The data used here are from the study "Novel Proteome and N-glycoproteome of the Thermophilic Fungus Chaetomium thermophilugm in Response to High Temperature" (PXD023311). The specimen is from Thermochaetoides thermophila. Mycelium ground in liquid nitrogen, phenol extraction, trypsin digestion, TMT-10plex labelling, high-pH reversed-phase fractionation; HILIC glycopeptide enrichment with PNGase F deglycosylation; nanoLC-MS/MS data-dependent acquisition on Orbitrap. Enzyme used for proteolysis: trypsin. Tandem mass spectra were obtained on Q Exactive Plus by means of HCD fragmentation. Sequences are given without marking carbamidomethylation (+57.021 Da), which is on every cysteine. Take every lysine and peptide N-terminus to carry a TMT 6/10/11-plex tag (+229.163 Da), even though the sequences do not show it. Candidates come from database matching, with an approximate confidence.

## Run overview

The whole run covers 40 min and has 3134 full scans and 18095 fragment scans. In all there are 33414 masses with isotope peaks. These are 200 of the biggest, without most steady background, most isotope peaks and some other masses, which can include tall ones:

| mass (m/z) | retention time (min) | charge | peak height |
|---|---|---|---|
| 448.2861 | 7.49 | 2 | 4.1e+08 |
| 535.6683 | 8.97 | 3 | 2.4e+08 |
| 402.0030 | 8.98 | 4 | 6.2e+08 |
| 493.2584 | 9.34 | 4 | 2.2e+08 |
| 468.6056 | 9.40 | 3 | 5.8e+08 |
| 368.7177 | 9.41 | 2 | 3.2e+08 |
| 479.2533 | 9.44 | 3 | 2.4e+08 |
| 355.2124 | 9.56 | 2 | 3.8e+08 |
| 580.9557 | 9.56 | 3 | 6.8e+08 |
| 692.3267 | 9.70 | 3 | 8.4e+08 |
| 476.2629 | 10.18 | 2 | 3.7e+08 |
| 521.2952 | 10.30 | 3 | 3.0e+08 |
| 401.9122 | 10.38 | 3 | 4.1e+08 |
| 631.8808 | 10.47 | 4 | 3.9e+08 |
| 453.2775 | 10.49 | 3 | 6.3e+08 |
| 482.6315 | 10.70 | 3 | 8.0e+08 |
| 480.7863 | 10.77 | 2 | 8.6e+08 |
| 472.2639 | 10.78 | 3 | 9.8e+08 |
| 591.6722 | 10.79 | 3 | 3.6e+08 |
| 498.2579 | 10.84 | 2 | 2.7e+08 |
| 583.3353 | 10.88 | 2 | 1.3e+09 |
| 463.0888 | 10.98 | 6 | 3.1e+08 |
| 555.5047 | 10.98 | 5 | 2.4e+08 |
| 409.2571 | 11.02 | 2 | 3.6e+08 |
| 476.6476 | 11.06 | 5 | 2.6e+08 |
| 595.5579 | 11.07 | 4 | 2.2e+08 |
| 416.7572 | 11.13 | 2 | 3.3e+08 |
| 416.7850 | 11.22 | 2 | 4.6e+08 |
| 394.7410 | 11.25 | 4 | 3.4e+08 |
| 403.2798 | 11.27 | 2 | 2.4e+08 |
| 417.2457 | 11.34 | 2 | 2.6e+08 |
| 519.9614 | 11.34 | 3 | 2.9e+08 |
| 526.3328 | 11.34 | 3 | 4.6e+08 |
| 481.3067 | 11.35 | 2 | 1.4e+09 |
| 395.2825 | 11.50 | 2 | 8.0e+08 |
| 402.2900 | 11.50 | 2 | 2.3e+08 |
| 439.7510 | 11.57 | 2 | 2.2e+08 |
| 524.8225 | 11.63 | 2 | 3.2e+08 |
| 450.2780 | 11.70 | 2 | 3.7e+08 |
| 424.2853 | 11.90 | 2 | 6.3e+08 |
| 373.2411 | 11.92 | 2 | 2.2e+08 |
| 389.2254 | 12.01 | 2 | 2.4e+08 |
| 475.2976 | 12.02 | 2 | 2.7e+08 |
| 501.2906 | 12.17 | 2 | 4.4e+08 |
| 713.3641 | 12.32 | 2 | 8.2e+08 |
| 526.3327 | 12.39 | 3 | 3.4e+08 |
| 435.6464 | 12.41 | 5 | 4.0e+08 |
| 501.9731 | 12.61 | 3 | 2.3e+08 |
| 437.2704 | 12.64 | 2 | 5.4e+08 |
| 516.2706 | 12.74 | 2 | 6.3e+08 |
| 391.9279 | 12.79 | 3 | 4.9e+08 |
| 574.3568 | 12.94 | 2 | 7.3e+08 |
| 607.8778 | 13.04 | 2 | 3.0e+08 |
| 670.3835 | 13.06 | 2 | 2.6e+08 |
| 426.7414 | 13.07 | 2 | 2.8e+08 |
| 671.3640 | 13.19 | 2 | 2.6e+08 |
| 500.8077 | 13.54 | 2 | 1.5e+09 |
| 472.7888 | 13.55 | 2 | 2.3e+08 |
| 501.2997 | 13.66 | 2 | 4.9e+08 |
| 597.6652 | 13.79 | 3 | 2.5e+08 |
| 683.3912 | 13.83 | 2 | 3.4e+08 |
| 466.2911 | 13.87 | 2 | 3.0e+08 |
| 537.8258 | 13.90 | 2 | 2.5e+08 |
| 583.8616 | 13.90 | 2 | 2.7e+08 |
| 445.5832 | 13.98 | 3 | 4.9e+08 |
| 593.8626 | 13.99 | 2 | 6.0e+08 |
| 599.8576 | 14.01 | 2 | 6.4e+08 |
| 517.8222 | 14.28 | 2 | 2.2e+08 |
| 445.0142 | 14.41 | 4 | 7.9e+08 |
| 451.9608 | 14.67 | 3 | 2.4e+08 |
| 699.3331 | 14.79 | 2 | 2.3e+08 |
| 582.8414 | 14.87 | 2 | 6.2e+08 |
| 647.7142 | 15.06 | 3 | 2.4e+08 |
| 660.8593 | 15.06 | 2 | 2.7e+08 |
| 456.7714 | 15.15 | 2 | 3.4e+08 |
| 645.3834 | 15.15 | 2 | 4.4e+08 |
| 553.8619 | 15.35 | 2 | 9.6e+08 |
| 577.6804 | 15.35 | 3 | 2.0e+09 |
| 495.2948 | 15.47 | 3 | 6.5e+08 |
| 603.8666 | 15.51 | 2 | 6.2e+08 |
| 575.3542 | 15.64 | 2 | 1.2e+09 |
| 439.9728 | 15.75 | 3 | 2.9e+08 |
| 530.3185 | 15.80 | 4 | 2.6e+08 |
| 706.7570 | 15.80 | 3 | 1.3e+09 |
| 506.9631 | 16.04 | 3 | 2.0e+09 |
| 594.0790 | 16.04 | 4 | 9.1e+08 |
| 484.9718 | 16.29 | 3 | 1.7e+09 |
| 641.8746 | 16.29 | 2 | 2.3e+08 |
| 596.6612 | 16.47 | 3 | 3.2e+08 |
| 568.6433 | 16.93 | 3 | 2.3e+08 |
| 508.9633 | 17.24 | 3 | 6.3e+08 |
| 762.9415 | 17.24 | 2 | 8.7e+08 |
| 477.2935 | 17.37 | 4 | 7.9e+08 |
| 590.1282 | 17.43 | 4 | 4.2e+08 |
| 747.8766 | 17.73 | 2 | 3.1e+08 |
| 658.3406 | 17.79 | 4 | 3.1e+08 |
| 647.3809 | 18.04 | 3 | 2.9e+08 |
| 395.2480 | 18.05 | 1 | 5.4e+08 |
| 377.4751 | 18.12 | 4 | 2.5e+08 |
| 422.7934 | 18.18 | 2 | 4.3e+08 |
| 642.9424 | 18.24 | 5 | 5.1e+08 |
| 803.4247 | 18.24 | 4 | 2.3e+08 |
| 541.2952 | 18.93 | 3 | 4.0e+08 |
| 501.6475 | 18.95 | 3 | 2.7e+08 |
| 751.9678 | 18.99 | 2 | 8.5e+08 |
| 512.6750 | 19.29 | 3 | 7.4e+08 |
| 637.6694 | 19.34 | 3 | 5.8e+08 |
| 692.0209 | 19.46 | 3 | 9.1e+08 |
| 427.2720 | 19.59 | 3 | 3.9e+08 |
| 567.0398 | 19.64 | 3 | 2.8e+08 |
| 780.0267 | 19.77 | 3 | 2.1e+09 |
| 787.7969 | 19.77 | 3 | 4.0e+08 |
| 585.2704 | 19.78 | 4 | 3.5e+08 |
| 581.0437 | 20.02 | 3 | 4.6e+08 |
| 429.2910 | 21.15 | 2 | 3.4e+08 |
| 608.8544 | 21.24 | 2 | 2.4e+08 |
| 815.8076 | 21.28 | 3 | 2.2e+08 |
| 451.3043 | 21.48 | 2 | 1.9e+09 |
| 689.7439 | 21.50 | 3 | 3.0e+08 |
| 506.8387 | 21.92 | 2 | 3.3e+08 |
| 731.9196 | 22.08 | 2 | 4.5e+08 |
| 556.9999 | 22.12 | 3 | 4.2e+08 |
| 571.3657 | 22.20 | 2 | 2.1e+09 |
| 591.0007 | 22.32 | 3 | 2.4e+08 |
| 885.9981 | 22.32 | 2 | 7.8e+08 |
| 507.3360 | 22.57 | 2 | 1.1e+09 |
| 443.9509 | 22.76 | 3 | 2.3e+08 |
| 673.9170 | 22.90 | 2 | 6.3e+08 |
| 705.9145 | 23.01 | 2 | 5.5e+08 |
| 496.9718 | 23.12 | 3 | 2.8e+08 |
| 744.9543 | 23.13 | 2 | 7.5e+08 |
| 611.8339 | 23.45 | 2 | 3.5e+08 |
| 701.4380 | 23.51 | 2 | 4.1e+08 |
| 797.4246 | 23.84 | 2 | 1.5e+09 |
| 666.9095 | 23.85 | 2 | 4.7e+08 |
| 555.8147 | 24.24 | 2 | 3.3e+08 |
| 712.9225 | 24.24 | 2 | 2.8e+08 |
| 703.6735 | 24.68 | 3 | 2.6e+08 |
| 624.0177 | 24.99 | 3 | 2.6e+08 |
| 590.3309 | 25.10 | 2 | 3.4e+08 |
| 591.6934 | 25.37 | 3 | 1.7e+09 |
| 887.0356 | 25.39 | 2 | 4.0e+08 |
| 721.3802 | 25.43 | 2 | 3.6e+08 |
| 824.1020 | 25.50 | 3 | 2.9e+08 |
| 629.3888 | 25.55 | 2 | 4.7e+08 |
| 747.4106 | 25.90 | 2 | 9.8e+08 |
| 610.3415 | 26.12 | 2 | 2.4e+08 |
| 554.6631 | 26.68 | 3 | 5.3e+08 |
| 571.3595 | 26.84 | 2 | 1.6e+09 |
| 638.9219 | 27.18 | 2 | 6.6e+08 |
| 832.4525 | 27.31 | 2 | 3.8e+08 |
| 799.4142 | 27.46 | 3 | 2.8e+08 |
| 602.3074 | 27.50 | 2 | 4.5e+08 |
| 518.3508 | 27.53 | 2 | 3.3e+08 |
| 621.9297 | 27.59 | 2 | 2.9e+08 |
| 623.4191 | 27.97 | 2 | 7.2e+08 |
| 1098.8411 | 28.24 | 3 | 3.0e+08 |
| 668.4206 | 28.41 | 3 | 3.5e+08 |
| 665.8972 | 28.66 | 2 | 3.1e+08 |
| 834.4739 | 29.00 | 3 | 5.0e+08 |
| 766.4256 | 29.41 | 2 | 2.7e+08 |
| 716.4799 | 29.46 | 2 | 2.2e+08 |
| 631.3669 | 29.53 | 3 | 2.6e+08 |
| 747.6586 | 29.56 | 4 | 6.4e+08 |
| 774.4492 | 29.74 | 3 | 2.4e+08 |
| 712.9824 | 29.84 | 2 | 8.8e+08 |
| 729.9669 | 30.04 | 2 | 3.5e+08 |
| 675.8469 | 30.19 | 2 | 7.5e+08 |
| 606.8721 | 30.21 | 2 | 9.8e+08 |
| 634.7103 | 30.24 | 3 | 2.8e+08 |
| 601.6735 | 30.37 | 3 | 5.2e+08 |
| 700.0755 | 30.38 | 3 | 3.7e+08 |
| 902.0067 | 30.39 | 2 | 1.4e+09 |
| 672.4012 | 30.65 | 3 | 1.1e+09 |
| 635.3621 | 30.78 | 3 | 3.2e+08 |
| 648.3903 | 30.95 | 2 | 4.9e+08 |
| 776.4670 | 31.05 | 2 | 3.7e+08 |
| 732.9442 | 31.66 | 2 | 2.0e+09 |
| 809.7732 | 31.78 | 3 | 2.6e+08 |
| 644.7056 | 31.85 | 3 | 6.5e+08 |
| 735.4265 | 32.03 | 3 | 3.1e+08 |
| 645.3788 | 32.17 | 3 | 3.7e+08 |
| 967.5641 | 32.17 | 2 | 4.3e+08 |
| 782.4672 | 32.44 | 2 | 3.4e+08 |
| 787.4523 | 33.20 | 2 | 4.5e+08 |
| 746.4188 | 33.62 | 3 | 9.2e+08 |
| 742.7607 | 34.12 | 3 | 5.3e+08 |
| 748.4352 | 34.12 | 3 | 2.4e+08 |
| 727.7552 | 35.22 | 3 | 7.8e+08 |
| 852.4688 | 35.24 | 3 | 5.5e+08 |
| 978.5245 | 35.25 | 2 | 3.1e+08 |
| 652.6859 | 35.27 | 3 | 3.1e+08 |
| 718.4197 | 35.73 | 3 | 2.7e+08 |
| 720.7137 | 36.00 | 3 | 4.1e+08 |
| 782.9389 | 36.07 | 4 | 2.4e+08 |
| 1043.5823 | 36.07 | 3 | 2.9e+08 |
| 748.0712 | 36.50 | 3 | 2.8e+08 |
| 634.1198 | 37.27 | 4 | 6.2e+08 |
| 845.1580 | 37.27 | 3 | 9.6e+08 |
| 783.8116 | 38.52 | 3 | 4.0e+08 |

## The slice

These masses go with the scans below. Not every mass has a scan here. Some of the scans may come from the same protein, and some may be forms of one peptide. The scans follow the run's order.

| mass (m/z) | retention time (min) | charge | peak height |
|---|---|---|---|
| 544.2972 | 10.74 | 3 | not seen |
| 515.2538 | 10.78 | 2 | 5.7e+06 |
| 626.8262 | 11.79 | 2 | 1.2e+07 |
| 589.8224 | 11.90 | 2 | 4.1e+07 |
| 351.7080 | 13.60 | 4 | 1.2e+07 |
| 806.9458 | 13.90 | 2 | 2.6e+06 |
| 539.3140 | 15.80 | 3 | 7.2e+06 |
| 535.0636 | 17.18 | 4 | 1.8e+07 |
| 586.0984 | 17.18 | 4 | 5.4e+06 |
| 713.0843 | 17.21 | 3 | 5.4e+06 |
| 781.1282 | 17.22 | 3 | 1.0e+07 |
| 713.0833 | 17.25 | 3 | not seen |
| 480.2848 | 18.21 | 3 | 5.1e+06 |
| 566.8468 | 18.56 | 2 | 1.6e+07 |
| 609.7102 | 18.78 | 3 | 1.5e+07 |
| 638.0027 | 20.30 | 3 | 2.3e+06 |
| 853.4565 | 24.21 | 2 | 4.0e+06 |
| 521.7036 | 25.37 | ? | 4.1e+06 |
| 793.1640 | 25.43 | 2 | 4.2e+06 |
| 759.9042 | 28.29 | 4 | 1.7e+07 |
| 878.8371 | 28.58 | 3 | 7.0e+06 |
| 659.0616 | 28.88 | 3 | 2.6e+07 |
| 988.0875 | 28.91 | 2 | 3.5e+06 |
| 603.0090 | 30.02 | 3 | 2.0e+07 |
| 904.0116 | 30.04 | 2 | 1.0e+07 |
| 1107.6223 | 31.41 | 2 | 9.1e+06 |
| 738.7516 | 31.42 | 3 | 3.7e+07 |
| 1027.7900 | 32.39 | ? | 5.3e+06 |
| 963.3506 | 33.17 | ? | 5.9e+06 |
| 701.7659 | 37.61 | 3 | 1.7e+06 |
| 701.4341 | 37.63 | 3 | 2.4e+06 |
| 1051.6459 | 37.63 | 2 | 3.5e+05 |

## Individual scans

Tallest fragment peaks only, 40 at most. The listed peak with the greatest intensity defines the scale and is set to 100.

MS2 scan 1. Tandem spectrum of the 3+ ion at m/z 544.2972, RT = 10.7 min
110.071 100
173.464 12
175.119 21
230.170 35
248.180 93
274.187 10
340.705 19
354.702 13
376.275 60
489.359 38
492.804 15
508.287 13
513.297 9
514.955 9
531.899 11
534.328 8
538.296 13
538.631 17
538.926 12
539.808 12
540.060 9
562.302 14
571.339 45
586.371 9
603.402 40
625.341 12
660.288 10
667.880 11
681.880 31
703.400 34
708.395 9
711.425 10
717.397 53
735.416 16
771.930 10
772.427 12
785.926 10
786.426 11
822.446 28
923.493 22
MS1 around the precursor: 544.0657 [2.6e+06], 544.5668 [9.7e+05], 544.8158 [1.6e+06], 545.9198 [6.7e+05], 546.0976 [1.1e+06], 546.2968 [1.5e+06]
Top candidate: VAGGGHTSQVYAVR
Certainty: almost certain, 99%
Protein: 40S ribosomal protein S16-like protein (CTHT_0054540, G0SBR7, Chaetomium thermophilum)
Peak assignments: imm(H) 110.071 | y1 175.119 | intact tag 230.170 | y2 274.187 | b6^2+ 354.702 | y4 508.287 | precursor-18^3+ 538.296 | precursor-18^3+ 13C 538.631 | b10^2+ 562.302 | b5 571.339 | b6 708.395 | y6 735.416 | y7 822.446 | y8 923.493

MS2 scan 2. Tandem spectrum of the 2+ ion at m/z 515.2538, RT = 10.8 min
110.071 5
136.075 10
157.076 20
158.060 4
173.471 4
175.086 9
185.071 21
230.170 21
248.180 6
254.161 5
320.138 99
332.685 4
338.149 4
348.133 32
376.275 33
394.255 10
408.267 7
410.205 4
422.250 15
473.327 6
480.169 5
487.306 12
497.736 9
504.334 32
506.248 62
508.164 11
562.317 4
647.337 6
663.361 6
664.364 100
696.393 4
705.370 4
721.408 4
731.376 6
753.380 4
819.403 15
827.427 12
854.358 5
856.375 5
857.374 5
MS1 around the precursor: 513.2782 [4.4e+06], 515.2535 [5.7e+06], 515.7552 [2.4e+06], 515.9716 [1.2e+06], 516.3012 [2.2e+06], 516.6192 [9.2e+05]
Top candidate: unidentified

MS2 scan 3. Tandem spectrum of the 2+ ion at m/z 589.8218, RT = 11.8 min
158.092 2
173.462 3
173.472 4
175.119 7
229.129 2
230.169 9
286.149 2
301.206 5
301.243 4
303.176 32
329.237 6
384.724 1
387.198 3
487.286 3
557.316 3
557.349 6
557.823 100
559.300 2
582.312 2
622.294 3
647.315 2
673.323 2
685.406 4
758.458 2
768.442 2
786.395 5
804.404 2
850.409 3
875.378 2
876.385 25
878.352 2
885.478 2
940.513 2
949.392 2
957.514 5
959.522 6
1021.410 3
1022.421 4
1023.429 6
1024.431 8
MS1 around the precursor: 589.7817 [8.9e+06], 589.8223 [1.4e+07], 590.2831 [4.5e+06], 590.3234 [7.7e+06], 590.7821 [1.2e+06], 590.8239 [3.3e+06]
Top candidate: VIDGATM[Oxidation]AR
Certainty: highly likely, 90%
Protein: Dihydrolipoamide acetyltransferase component of pyruvate dehydrogenase complex (CTHT_0009610, G0S0D3, Chaetomium thermophilum)
Peak assignments: y1-17 158.092 | y1 175.119 | y2-17 229.129 | intact tag 230.169 | a1 301.243 | b1 329.237 | b3 557.349 | precursor-64^2+ 557.823 | y6 622.294 | y7-64 673.323 | b5 685.406 | b6-18 768.442 | y8 850.409

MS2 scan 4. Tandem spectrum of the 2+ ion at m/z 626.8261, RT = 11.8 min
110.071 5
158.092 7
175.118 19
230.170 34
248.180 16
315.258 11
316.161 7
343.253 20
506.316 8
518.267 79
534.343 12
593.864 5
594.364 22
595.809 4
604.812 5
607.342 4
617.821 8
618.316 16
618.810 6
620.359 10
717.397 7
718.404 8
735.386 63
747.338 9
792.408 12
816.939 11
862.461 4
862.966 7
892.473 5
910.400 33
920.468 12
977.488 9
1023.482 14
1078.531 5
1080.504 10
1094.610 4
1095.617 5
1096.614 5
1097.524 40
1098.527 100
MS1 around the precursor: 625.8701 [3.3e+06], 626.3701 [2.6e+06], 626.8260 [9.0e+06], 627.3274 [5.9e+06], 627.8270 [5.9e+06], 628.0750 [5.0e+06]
Top candidate: LYNDGQGTR
Certainty: almost certain, 99%
Protein: Monooxygenase-like protein (CTHT_0026860, G0S6U0, Chaetomium thermophilum)
Peak assignments: y1-17 158.092 | y1 175.118 | intact tag 230.170 | a1 315.258 | y3-17 316.161 | b1 343.253 | b2 506.316 | y5 518.267 | precursor-18^2+ 617.821 | precursor-17^2+ 618.316 | b3 620.359 | b4 735.386 | y7 747.338 | b5 792.408 | a6 892.473 | y8 910.400 | b6 920.468 | b7 977.488 | b8 1078.531

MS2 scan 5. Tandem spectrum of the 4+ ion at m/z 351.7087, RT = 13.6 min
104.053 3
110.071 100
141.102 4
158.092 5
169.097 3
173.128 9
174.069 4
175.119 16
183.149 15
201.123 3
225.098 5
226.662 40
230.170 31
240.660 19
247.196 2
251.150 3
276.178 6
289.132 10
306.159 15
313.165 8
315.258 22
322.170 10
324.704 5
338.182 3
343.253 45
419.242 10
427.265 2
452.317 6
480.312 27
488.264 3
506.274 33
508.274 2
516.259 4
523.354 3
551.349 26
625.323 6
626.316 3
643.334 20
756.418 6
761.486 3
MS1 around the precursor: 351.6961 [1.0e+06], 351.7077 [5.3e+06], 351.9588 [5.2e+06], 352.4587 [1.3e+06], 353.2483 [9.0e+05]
Top candidate: LHAPIHSIMR
Certainty: almost certain, 99%
Protein: Uncharacterized protein (CTHT_0058120, G0SCR1, Chaetomium thermophilum)
Peak assignments: imm(M) 104.053 | imm(H) 110.071 | int(AP-28) 141.102 | y1-17 158.092 | int(AP) 169.097 | int(SI-28) 173.128 | y1 175.119 | int(SI) 201.123 | int(HS) 225.098 | intact tag 230.170 | b2^2+ 240.660 | int(IH) 251.150 | b3^2+ 276.178 | y2-17 289.132 | y2 306.159 | y5-18^2+ 313.165 | a1 315.258 | y5^2+ 322.170 | b4^2+ 324.704 | int(IHS) 338.182 | b1 343.253 | y3 419.242 | a2 452.317 | b2 480.312 | y4-18 488.264 | y4 506.274 | a3 523.354 | b3 551.349 | y5-18 625.323 | y5 643.334 | y6 756.418 | b5 761.486

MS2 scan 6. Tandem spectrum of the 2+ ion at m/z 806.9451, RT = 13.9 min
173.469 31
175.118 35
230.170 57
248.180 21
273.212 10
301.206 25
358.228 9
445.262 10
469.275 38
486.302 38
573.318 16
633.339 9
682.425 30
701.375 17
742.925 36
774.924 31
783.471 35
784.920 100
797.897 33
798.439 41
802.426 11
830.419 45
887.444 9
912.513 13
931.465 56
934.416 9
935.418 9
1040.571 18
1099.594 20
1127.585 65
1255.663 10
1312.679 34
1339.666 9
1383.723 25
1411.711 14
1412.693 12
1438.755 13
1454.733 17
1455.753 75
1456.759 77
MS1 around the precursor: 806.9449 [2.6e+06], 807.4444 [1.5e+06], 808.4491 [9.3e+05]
Top candidate: AGSQQETPVPLTR
Certainty: almost certain, 99%
Protein: Dihydrolipoamide acetyltransferase component of pyruvate dehydrogenase complex (CTHT_0009610, G0S0D3, Chaetomium thermophilum)
Peak assignments: y1 175.118 | intact tag 230.170 | a1 273.212 | b1 301.206 | b2 358.228 | b3 445.262 | y4-17 469.275 | y4 486.302 | b4 573.318 | y6 682.425 | b5 701.375 | y7 783.471 | precursor-17^2+ 798.439 | a6 802.426 | b6 830.419 | y8 912.513 | b7 931.465 | y9 1040.571 | a9 1099.594 | b9 1127.585 | y11 1255.663 | y12 1312.679

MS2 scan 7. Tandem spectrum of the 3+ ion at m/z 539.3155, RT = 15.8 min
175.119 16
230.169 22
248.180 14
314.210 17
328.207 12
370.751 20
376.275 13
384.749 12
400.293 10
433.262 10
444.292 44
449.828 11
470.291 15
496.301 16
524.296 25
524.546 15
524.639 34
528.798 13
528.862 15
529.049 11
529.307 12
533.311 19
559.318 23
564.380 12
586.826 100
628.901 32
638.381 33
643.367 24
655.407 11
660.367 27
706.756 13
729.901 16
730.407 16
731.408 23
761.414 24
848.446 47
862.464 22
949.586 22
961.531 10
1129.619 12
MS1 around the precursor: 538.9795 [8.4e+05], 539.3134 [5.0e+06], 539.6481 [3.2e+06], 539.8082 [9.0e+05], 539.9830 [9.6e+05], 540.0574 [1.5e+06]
Top candidate: RTPAISTTDLVGR
Certainty: almost certain, 99%
Protein: ethanolamine-phosphate cytidylyltransferase (CTHT_0063050, G0SEA4, Chaetomium thermophilum)
Peak assignments: y1 175.119 | intact tag 230.169 | b4^2+ 328.207 | b5^2+ 384.749 | y4 444.292 | b2-17 470.291 | precursor-18^3+ 533.311 | y5 559.318 | b9^2+ 586.826 | b4-17 638.381 | b10^2+ 643.367 | b4 655.407 | y6 660.367 | y7 761.414 | y8 848.446 | y9 961.531 | y11 1129.619

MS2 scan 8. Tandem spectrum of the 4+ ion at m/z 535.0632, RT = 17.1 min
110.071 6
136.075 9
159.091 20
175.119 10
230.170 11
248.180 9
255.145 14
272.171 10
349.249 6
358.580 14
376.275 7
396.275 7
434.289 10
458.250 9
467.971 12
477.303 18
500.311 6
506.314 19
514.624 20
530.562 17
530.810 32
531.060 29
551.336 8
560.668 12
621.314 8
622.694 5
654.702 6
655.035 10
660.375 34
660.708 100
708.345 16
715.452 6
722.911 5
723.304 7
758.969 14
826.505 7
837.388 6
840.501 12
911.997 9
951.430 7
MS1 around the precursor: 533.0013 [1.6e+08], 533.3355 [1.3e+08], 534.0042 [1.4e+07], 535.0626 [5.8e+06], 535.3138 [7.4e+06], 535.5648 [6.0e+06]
Top candidate: KKELNESYWPR
Certainty: almost certain, 99%
Protein: Putative Co-chaperone protein (CTHT_0005590, G0RY65, Chaetomium thermophilum)
Peak assignments: imm(Y) 136.075 | imm(W) 159.091 | y1 175.119 | intact tag 230.170 | y2-17 255.145 | y2 272.171 | b3^3+ 358.580 | b4^3+ 396.275 | b5^3+ 434.289 | y3 458.250 | b6^3+ 477.303 | b7^3+ 506.314 | precursor-18^4+ 530.562 | precursor-17^4+ 530.810 | precursor-17^4+ 13C 531.060 | b8^3+ 560.668 | y4 621.314 | b9^3+ 622.694 | y5 708.345 | b6^2+ 715.452 | b7^2+ 758.969 | y6 837.388 | b8^2+ 840.501 | y7 951.430

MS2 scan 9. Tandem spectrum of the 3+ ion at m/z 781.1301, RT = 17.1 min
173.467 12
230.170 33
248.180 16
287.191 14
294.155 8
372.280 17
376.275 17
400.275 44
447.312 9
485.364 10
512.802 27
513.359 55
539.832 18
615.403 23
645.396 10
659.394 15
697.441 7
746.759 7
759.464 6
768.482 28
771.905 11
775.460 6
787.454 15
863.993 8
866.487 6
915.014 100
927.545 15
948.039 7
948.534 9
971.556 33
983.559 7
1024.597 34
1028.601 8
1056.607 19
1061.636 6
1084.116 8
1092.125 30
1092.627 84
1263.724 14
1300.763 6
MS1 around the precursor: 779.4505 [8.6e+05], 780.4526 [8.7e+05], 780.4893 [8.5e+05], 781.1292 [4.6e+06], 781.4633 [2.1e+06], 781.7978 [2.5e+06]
Top candidate: GILPSAPGRPAAPPAGSPAAK
Certainty: almost certain, 99%
Protein: Zinc finger domain-containing protein (CTHT_0029700, G0S8F5, Chaetomium thermophilum)
Peak assignments: intact tag 230.170 | b1 287.191 | a2 372.280 | y1 376.275 | b2 400.275 | y2 447.312 | a3 485.364 | y9^2+ 512.802 | b3 513.359 | b9^2+ 539.832 | y4 615.403 | b12^2+ 659.394 | b5 697.441 | b6 768.482 | precursor-17^3+ 775.460 | y15^2+ 787.454 | b17^2+ 863.993 | y17^2+ 866.487 | y18^2+ 915.014 | y8 927.545 | b19^2+ 948.039 | b19^2+ 13C 948.534 | y19^2+ 971.556 | b20^2+ 983.559 | y9 1024.597 | b9-17 1061.636 | y12 1263.724 | b12-17 1300.763

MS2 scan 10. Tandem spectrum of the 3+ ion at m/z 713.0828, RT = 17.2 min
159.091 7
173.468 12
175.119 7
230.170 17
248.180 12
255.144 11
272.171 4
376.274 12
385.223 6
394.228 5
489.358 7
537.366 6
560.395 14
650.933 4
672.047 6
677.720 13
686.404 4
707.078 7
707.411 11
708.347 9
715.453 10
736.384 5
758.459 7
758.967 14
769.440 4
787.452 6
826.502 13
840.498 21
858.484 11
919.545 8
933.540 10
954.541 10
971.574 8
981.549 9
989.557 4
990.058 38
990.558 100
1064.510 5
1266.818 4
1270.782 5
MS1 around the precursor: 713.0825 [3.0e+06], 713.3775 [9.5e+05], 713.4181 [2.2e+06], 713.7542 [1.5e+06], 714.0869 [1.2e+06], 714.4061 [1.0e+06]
Same neutral mass as scan 8, at another charge and at about the same time. Recurring here: that scan's b6^2+, b7^2+, b8^2+, y1, y2 and y5.
Top candidate: KKELNESYWPR
Certainty: almost certain, 99%
Protein: Putative Co-chaperone protein (CTHT_0005590, G0RY65, Chaetomium thermophilum)
Peak assignments: imm(W) 159.091 | y1 175.119 | intact tag 230.170 | y2-17 255.144 | y2 272.171 | b3^2+ 537.366 | b5^2+ 650.933 | precursor-18^3+ 707.078 | precursor-17^3+ 707.411 | y5 708.347 | b6^2+ 715.453 | b7^2+ 758.967 | b8^2+ 840.498 | b9^2+ 933.540 | y8 1064.510

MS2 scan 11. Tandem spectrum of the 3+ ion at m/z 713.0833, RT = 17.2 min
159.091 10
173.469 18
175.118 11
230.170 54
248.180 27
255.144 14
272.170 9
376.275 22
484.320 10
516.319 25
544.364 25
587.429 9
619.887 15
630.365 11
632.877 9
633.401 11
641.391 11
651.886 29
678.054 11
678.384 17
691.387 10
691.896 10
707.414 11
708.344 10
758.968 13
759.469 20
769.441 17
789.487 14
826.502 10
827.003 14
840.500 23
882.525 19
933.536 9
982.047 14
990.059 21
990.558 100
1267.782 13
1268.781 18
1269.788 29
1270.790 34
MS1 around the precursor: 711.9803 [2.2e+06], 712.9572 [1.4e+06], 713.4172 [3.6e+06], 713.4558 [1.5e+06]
Same precursor as scan 10 and at about the same time. Recurring here: scan 10's b7^2+, b8^2+, b9^2+, y1, y2 and y5.
Top candidate: KKELNESYWPR
Certainty: almost certain, 99%
Protein: Putative Co-chaperone protein (CTHT_0005590, G0RY65, Chaetomium thermophilum)
Peak assignments: imm(W) 159.091 | y1 175.118 | intact tag 230.170 | y2-17 255.144 | y2 272.170 | b1 587.429 | precursor-17^3+ 707.414 | y5 708.344 | b7^2+ 758.968 | b7^2+ 13C 759.469 | b8^2+ 840.500 | b9^2+ 933.536

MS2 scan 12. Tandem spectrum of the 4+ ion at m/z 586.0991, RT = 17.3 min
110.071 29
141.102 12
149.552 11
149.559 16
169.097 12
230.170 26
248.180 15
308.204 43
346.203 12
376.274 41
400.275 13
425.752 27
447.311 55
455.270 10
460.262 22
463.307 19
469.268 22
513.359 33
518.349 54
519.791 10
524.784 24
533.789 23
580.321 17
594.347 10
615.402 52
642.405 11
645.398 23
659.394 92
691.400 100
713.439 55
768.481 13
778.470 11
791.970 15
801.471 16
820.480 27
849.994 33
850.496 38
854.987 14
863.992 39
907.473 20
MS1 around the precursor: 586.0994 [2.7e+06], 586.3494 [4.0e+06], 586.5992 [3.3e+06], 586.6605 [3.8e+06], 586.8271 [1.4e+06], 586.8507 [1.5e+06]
The same neutral mass as scan 9, at another charge and at about the same time. Shared peaks include that scan's b2, b3, b6, b12^2+, b17^2+, y1, y2 and y4.
Top candidate: GILPSAPGRPAAPPAGSPAAK
Certainty: almost certain, 99%
Protein: Zinc finger domain-containing protein (CTHT_0029700, G0S8F5, Chaetomium thermophilum)
Peak assignments: int(AP-28) 141.102 | int(AP) 169.097 | intact tag 230.170 | y4^2+ 308.204 | y1 376.274 | b2 400.275 | y2 447.311 | y8-18^2+ 455.270 | b3 513.359 | y3 518.349 | y4 615.402 | b12^2+ 659.394 | b6 768.481 | b15^2+ 791.970 | b16^2+ 820.480 | b17-18^2+ 854.987 | b17^2+ 863.992

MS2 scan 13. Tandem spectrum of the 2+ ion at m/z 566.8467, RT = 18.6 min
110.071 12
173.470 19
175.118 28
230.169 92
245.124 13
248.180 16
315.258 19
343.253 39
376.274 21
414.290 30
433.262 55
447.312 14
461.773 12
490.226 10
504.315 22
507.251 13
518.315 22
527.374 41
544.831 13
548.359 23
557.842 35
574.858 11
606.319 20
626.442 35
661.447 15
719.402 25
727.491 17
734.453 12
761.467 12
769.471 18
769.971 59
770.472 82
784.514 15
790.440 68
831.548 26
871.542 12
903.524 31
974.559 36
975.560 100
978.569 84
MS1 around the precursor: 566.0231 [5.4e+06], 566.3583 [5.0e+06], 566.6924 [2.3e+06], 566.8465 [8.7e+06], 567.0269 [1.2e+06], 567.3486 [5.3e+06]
Top candidate: LAIVTGSSR
Certainty: almost certain, 99%
Protein: Ketoreductase domain-containing protein (CTHT_0063500, G0SEE9, Chaetomium thermophilum)
Peak assignments: y1 175.118 | intact tag 230.169 | y2-17 245.124 | a1 315.258 | b1 343.253 | b2 414.290 | y5-17 490.226 | y5 507.251 | b3 527.374 | precursor-18^2+ 557.842 | y6 606.319 | b4 626.442 | y7 719.402 | b5 727.491 | b6 784.514 | y8 790.440 | b7 871.542

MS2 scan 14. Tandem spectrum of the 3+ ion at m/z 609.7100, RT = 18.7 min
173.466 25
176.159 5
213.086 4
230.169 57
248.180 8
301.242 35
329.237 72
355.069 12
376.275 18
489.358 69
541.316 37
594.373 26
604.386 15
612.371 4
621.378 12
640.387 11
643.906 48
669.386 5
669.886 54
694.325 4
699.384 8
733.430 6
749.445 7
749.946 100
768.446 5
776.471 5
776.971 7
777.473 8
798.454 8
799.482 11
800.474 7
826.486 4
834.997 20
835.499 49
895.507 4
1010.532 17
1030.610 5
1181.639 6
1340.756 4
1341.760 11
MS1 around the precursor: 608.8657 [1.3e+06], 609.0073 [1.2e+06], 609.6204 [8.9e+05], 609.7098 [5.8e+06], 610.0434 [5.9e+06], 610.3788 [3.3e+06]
Top candidate: VPDVPKEN[Deamidated]LK
Certainty: almost certain, 99%
Protein: Putative Co-chaperone protein (CTHT_0005590, G0RY65, Chaetomium thermophilum)
Peak assignments: int(PD) 213.086 | intact tag 230.169 | a1 301.242 | b1 329.237 | y1 376.275 | y2 489.358 | b3 541.316 | y6^2+ 594.373 | y3 604.386 | b7^2+ 612.371 | b4 640.387 | y7^2+ 643.906 | b8^2+ 669.886 | int(PKEN[Deamidated]) 699.384 | y4 733.430 | y9^2+ 749.946 | int(PDVPKE) 895.507

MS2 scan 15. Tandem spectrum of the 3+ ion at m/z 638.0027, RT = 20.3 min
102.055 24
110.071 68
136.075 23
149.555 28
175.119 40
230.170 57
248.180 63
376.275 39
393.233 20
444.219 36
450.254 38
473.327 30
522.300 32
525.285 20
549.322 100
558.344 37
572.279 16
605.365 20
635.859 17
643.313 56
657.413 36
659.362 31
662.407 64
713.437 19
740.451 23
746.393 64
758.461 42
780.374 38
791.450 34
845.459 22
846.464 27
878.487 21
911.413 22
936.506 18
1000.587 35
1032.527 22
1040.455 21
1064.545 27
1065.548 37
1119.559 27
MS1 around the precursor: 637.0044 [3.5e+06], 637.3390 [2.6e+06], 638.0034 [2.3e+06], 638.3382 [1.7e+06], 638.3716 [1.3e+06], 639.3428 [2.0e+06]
Top candidate: no reliable match
Several fragments fit a peptide of similar m/z: GYVIESGEVSHYALR [z=3] - y1 175.119 | b2 450.254 | y4 522.300 | b3 549.322 | y5 659.362 | b4 662.407 | y6 746.393 | b5 791.450 | y7 845.459 | b6 878.487 | b8 1064.545

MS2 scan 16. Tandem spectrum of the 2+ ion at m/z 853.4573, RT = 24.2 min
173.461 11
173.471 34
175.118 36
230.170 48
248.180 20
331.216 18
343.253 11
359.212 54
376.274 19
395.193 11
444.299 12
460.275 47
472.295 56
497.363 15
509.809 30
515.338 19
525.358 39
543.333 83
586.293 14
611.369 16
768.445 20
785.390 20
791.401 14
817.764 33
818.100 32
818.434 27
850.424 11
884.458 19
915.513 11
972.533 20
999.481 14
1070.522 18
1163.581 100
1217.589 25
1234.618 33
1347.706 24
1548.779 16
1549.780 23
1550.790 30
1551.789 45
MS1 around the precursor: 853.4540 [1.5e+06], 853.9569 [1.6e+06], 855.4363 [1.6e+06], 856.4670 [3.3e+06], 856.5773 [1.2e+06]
Top candidate: ELAPQFGPAVYER
Certainty: almost certain, 99%
Protein: Inositolphosphotransferase Aur1/Ipt1 domain-containing protein (CTHT_0003890, G0RZR4, Chaetomium thermophilum)
Peak assignments: y1 175.118 | intact tag 230.170 | a1 331.216 | b1 359.212 | a2 444.299 | b2 472.295 | a3 515.338 | b3 543.333 | b5 768.445 | y7 791.401 | b6 915.513 | b7 972.533 | y10 1163.581 | y11-17 1217.589 | y11 1234.618 | y12 1347.706

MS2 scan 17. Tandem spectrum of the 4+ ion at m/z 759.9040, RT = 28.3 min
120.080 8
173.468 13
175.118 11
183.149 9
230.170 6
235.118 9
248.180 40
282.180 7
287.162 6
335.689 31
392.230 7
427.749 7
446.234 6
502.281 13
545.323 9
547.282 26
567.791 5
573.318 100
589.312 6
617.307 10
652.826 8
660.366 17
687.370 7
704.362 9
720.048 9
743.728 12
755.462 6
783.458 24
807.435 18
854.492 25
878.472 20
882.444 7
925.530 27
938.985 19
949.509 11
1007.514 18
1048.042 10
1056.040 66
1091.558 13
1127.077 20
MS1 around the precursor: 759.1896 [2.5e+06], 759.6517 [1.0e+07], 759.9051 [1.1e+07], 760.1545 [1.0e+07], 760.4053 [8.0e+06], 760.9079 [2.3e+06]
Top candidate: none found

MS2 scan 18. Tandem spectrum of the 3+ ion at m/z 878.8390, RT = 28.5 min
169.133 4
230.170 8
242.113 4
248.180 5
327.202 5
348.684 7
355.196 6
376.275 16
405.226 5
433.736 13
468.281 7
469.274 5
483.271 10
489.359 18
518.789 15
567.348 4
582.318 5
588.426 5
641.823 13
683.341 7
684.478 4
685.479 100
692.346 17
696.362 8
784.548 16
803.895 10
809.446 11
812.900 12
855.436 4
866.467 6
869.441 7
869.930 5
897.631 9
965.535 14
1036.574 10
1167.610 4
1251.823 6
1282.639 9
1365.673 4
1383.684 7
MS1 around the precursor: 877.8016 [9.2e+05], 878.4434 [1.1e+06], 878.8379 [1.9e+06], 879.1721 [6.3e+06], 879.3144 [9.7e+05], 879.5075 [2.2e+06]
Top candidate: SQHNIGVAMDTPSGLLVPVIK
Certainty: almost certain, 99%
Protein: Dihydrolipoamide acetyltransferase component of pyruvate dehydrogenase complex (CTHT_0009610, G0S0D3, Chaetomium thermophilum)
Peak assignments: intact tag 230.170 | int(PSG) 242.113 | b4^2+ 348.684 | int(PSGL) 355.196 | y1 376.275 | b5^2+ 405.226 | b6^2+ 433.736 | int(PSGLL) 468.281 | b7^2+ 483.271 | y2 489.359 | b8^2+ 518.789 | int(PSGLLV) 567.348 | b3 582.318 | y3 588.426 | b10^2+ 641.823 | b11-18^2+ 683.341 | y4 685.479 | b11^2+ 692.346 | b4 696.362 | y5 784.548 | b14-18^2+ 803.895 | b5 809.446 | b14^2+ 812.900 | b6 866.467 | b15^2+ 869.441 | y6 897.631 | b7 965.535 | b8 1036.574 | b9 1167.610 | y10 1251.823 | b10 1282.639 | b11-18 1365.673 | b11 1383.684

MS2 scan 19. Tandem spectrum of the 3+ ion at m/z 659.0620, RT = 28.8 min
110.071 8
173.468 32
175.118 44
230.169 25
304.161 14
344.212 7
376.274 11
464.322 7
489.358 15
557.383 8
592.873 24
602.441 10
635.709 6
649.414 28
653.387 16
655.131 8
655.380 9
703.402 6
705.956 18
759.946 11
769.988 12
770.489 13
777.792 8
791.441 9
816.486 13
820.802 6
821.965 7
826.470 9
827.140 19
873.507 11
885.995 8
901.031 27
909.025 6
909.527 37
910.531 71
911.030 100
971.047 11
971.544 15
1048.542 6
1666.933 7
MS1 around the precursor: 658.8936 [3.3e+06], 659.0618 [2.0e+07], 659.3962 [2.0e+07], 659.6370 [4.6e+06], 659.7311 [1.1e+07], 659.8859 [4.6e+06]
Top candidate: NLLKQELIQFDR
Certainty: almost certain, 99%
Protein: 40S ribosomal protein S16-like protein (CTHT_0054540, G0SBR7, Chaetomium thermophilum)
Peak assignments: y1 175.118 | intact tag 230.169 | b1 344.212 | b4^2+ 464.322 | b6^2+ 592.873 | b7^2+ 649.414 | precursor-17^3+ 653.387 | y9^2+ 703.402 | b8^2+ 705.956 | y10^2+ 759.946 | b9^2+ 769.988 | b9^2+ 13C 770.489 | y6 791.441 | y11^2+ 816.486 | b11^2+ 901.031 | y8 1048.542

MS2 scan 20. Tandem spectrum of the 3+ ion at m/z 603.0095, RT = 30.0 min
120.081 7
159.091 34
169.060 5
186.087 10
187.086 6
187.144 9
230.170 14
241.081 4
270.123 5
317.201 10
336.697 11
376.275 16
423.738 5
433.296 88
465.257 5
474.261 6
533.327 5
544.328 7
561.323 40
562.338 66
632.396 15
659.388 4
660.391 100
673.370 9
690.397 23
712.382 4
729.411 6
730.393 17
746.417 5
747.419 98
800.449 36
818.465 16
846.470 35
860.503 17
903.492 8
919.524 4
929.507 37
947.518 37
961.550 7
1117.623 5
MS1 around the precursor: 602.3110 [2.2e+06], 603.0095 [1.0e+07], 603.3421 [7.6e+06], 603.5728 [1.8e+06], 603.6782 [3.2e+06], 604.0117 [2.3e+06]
Top candidate: SPFVWTIGQEGK
Certainty: almost certain, 99%
Protein: O-methyltransferase-like protein (CTHT_0039970, G0S8Q5, Chaetomium thermophilum)
Peak assignments: imm(F) 120.081 | imm(W) 159.091 | int(GQ) 186.087 | intact tag 230.170 | b1 317.201 | y4-18^2+ 336.697 | y1 376.275 | y2 433.296 | y10^3+ 465.257 | a3 533.327 | y3-18 544.328 | b3 561.323 | y3 562.338 | a4 632.396 | b4 660.391 | y4-17 673.370 | y4 690.397 | y5-18 729.411 | y5-17 730.393 | y5 747.419 | b5 846.470 | y6 860.503 | a6 919.524 | b6-18 929.507 | b6 947.518 | y7 961.550 | b8 1117.623

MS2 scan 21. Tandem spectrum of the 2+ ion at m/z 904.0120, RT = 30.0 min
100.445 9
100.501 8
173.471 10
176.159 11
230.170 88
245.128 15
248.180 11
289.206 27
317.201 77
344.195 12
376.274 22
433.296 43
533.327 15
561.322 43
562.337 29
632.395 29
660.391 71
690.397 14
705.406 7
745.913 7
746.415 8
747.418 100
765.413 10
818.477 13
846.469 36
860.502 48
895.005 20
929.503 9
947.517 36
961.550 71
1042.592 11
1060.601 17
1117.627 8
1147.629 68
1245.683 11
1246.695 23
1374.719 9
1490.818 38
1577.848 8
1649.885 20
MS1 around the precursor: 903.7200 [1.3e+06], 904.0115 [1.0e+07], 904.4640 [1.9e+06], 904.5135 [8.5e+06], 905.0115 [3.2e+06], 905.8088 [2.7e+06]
Same neutral mass as scan 20, at another charge and at about the same time. Shared peaks include scan 20's b8, y1, y2, y3, y4, y5, y6 and y7.
Top candidate: SPFVWTIGQEGK
Certainty: almost certain, 99%
Protein: O-methyltransferase-like protein (CTHT_0039970, G0S8Q5, Chaetomium thermophilum)
Peak assignments: intact tag 230.170 | int(PF) 245.128 | a1 289.206 | b1 317.201 | int(PFV) 344.195 | y1 376.274 | y2 433.296 | a3 533.327 | b3 561.322 | y3 562.337 | a4 632.395 | b4 660.391 | y4 690.397 | y11^2+ 745.913 | y11^2+ 13C 746.415 | y5 747.418 | a5 818.477 | b5 846.469 | y6 860.502 | precursor-18^2+ 895.005 | b6-18 929.503 | b6 947.517 | y7 961.550 | b7-18 1042.592 | b7 1060.601 | b8 1117.627 | y8 1147.629 | b9 1245.683 | y9 1246.695 | b10 1374.719 | y11 1490.818

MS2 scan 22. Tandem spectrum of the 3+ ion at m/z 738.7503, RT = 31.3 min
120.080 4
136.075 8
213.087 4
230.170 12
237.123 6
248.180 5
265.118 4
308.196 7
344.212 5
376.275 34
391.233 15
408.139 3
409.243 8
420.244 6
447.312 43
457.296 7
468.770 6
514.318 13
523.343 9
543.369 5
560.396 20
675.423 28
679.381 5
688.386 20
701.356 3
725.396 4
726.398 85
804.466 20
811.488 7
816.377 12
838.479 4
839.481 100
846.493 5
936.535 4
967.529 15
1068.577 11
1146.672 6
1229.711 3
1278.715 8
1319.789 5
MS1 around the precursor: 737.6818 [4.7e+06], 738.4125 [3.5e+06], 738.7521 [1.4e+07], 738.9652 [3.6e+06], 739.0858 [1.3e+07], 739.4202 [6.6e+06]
Top candidate: NLGPDLPPLTYEDLAK
Certainty: almost certain, 99%
Protein: Uncharacterized protein (CTHT_0058120, G0SCR1, Chaetomium thermophilum)
Peak assignments: imm(Y) 136.075 | int(PD) 213.087 | intact tag 230.170 | int(TY-28) 237.123 | int(TY) 265.118 | int(LPP) 308.196 | b1 344.212 | y1 376.275 | int(YED) 408.139 | int(PPLT) 409.243 | y2 447.312 | b2 457.296 | b3 514.318 | y3-17 543.369 | y3 560.396 | y4 675.423 | y10-18^2+ 679.381 | y10^2+ 688.386 | b5 726.398 | y5 804.466 | a6 811.488 | b6 839.481 | b7 936.535 | y6 967.529 | y7 1068.577 | b9 1146.672 | b10-18 1229.711 | y9 1278.715

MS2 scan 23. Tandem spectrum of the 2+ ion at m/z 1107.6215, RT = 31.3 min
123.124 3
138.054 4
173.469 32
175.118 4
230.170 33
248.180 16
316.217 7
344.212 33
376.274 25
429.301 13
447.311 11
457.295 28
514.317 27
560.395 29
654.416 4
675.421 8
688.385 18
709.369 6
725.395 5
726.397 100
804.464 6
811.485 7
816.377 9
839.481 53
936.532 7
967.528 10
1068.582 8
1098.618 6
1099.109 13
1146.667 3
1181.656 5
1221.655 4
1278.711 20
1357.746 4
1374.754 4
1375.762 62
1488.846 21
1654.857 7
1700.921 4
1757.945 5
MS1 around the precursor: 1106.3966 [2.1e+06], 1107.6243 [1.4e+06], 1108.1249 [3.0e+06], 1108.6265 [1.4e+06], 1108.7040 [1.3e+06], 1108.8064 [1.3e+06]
The same neutral mass as scan 22, at another charge and at about the same time. Shared peaks include scan 22's y2, y3, y4, y5, y6, y7, y9 and y10^2+.
Top candidate: NLGPDLPPLTYEDLAK
Certainty: almost certain, 99%
Protein: Uncharacterized protein (CTHT_0058120, G0SCR1, Chaetomium thermophilum)
Peak assignments: intact tag 230.170 | a1 316.217 | b1 344.212 | y1 376.274 | a2 429.301 | y2 447.311 | b2 457.295 | b3 514.317 | y3 560.395 | y4 675.421 | y10^2+ 688.385 | b5-17 709.369 | b5 726.397 | y5 804.464 | a6 811.485 | b6 839.481 | b7 936.532 | y6 967.528 | y7 1068.582 | precursor-18^2+ 1098.618 | precursor-17^2+ 1099.109 | b9 1146.667 | y8 1181.656 | y9 1278.711 | y10-18 1357.746 | y10 1375.762 | y11 1488.846 | b13 1654.857 | y13 1700.921 | y14 1757.945

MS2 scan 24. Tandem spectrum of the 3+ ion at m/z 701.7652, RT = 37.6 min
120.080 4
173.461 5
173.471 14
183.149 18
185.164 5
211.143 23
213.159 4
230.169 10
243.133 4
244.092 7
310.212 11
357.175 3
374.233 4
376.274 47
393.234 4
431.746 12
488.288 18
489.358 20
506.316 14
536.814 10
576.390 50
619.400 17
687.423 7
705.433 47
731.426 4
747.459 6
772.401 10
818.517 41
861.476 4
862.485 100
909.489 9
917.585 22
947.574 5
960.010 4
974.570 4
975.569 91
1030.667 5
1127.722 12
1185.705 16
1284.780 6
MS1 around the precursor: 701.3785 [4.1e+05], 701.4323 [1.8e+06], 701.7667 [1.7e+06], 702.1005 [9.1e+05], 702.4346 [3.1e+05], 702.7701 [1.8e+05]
Top candidate: YILQDLPIVIESLK selected as M+1
Certainty: almost certain, 99%
Protein: O-methyltransferase-like protein (CTHT_0039970, G0S8Q5, Chaetomium thermophilum)
Peak assignments: int(LP-28) 183.149 | int(IV-28) 185.164 | int(LP) 211.143 | int(IV) 213.159 | intact tag 230.169 | int(IE) 243.133 | int(QD) 244.092 | int(PIV) 310.212 | int(LQD) 357.175 | y1 376.274 | b1 393.234 | y2 489.358 | b2 506.316 | y3 576.390 | b3 619.400 | y4-18 687.423 | y4 705.433 | b4 747.459 | y5 818.517 | b5 862.485 | y6 917.585 | a6 947.574 | b6 975.569 | y7 1030.667 | y8 1127.722 | b8 1185.705 | b9 1284.780

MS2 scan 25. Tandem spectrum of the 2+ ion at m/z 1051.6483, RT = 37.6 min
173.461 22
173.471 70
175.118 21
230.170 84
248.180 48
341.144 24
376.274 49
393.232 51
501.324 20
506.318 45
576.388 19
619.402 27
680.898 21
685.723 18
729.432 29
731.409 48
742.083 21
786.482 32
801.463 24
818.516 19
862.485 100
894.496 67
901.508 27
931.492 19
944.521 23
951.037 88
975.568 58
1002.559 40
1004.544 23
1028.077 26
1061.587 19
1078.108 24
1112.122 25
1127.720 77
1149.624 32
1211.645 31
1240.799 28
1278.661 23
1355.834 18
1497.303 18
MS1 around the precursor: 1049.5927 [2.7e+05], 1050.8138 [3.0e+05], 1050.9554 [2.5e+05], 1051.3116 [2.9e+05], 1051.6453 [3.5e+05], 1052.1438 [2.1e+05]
Top candidate: YILQDLPIVIESLK
Certainty: almost certain, 99%
Protein: O-methyltransferase-like protein (CTHT_0039970, G0S8Q5, Chaetomium thermophilum)
Peak assignments: intact tag 230.170 | y1 376.274 | b1 393.232 | b2 506.318 | y3 576.388 | b3 619.402 | y5 818.516 | b5 862.485 | b6 975.568 | y8 1127.720 | y9 1240.799 | y10 1355.834

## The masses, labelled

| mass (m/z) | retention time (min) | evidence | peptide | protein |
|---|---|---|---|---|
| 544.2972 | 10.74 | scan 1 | VAGGGHTSQVYAVR | 40S ribosomal protein S16-like protein (G0SBR7) |
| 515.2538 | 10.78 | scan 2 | no label | - |
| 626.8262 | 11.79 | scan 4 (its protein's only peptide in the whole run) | LYNDGQGTR | Monooxygenase-like protein (G0S6U0) (rests on one peptide) |
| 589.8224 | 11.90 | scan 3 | VIDGATM[Oxidation]AR | Dihydrolipoamide acetyltransferase component of pyruvate dehydrogenase complex (G0S0D3) |
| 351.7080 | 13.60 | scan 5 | LHAPIHSIMR | Uncharacterized protein (G0SCR1) |
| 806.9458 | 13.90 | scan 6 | AGSQQETPVPLTR | Dihydrolipoamide acetyltransferase component of pyruvate dehydrogenase complex (G0S0D3) |
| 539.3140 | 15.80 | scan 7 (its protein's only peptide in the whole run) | RTPAISTTDLVGR | ethanolamine-phosphate cytidylyltransferase (G0SEA4) (rests on one peptide) |
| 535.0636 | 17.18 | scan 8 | KKELNESYWPR | Putative Co-chaperone protein (G0RY65) |
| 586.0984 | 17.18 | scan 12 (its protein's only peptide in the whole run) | GILPSAPGRPAAPPAGSPAAK | Zinc finger domain-containing protein (G0S8F5) (rests on one peptide) |
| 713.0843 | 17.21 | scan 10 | KKELNESYWPR | Putative Co-chaperone protein (G0RY65) |
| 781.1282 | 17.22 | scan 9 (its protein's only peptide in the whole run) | GILPSAPGRPAAPPAGSPAAK | Zinc finger domain-containing protein (G0S8F5) (rests on one peptide) |
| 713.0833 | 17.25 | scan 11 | KKELNESYWPR | Putative Co-chaperone protein (G0RY65) |
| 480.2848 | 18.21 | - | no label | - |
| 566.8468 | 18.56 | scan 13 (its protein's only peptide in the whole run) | LAIVTGSSR | Ketoreductase domain-containing protein (G0SEE9) (rests on one peptide) |
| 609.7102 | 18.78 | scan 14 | VPDVPKEN[Deamidated]LK | Putative Co-chaperone protein (G0RY65) |
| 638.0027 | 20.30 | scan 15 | no label | - |
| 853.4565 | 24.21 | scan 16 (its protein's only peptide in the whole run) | ELAPQFGPAVYER | Inositolphosphotransferase Aur1/Ipt1 domain-containing protein (G0RZR4) (rests on one peptide) |
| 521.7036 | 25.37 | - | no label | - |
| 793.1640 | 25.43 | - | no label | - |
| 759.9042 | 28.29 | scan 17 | no label | - |
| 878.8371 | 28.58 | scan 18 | SQHNIGVAMDTPSGLLVPVIK | Dihydrolipoamide acetyltransferase component of pyruvate dehydrogenase complex (G0S0D3) |
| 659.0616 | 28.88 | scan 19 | NLLKQELIQFDR | 40S ribosomal protein S16-like protein (G0SBR7) |
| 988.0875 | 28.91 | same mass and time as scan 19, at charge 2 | NLLKQELIQFDR | 40S ribosomal protein S16-like protein (G0SBR7) |
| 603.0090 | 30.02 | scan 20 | SPFVWTIGQEGK | O-methyltransferase-like protein (G0S8Q5) |
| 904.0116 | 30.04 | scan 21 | SPFVWTIGQEGK | O-methyltransferase-like protein (G0S8Q5) |
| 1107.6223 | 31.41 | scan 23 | NLGPDLPPLTYEDLAK | Uncharacterized protein (G0SCR1) |
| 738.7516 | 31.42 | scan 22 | NLGPDLPPLTYEDLAK | Uncharacterized protein (G0SCR1) |
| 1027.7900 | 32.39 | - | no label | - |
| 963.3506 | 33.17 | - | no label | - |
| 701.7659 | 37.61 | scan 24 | YILQDLPIVIESLK selected as M+1 | O-methyltransferase-like protein (G0S8Q5) |
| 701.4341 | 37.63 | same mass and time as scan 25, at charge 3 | YILQDLPIVIESLK | O-methyltransferase-like protein (G0S8Q5) |
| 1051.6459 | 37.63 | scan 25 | YILQDLPIVIESLK | O-methyltransferase-like protein (G0S8Q5) |

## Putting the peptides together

- Scans 1 and 19: 2 peptides of 40S ribosomal protein S16-like protein (CTHT_0054540, G0SBR7, Chaetomium thermophilum). These scans cover residues 69-82 and 103-114 of its 143 residues.
- Scans 3, 6 and 18: 3 peptides of Dihydrolipoamide acetyltransferase component of pyruvate dehydrogenase complex (CTHT_0009610, G0S0D3, Chaetomium thermophilum). These scans cover residues 261-273, 366-386 and 484-492 of its 512 residues.
- Scans 5, 22 and 23: 2 peptides of Uncharacterized protein (CTHT_0058120, G0SCR1, Chaetomium thermophilum). These scans cover residues 405-420 and 434-443 of its 594 residues.
- Scans 8, 10, 11 and 14: 2 peptides of Putative Co-chaperone protein (CTHT_0005590, G0RY65, Chaetomium thermophilum). These scans cover residues 32-41 and 92-102 of its 209 residues.
- Scans 20, 21, 24 and 25: 2 peptides of O-methyltransferase-like protein (CTHT_0039970, G0S8Q5, Chaetomium thermophilum). These scans cover residues 167-178 and 257-270 of its 400 residues.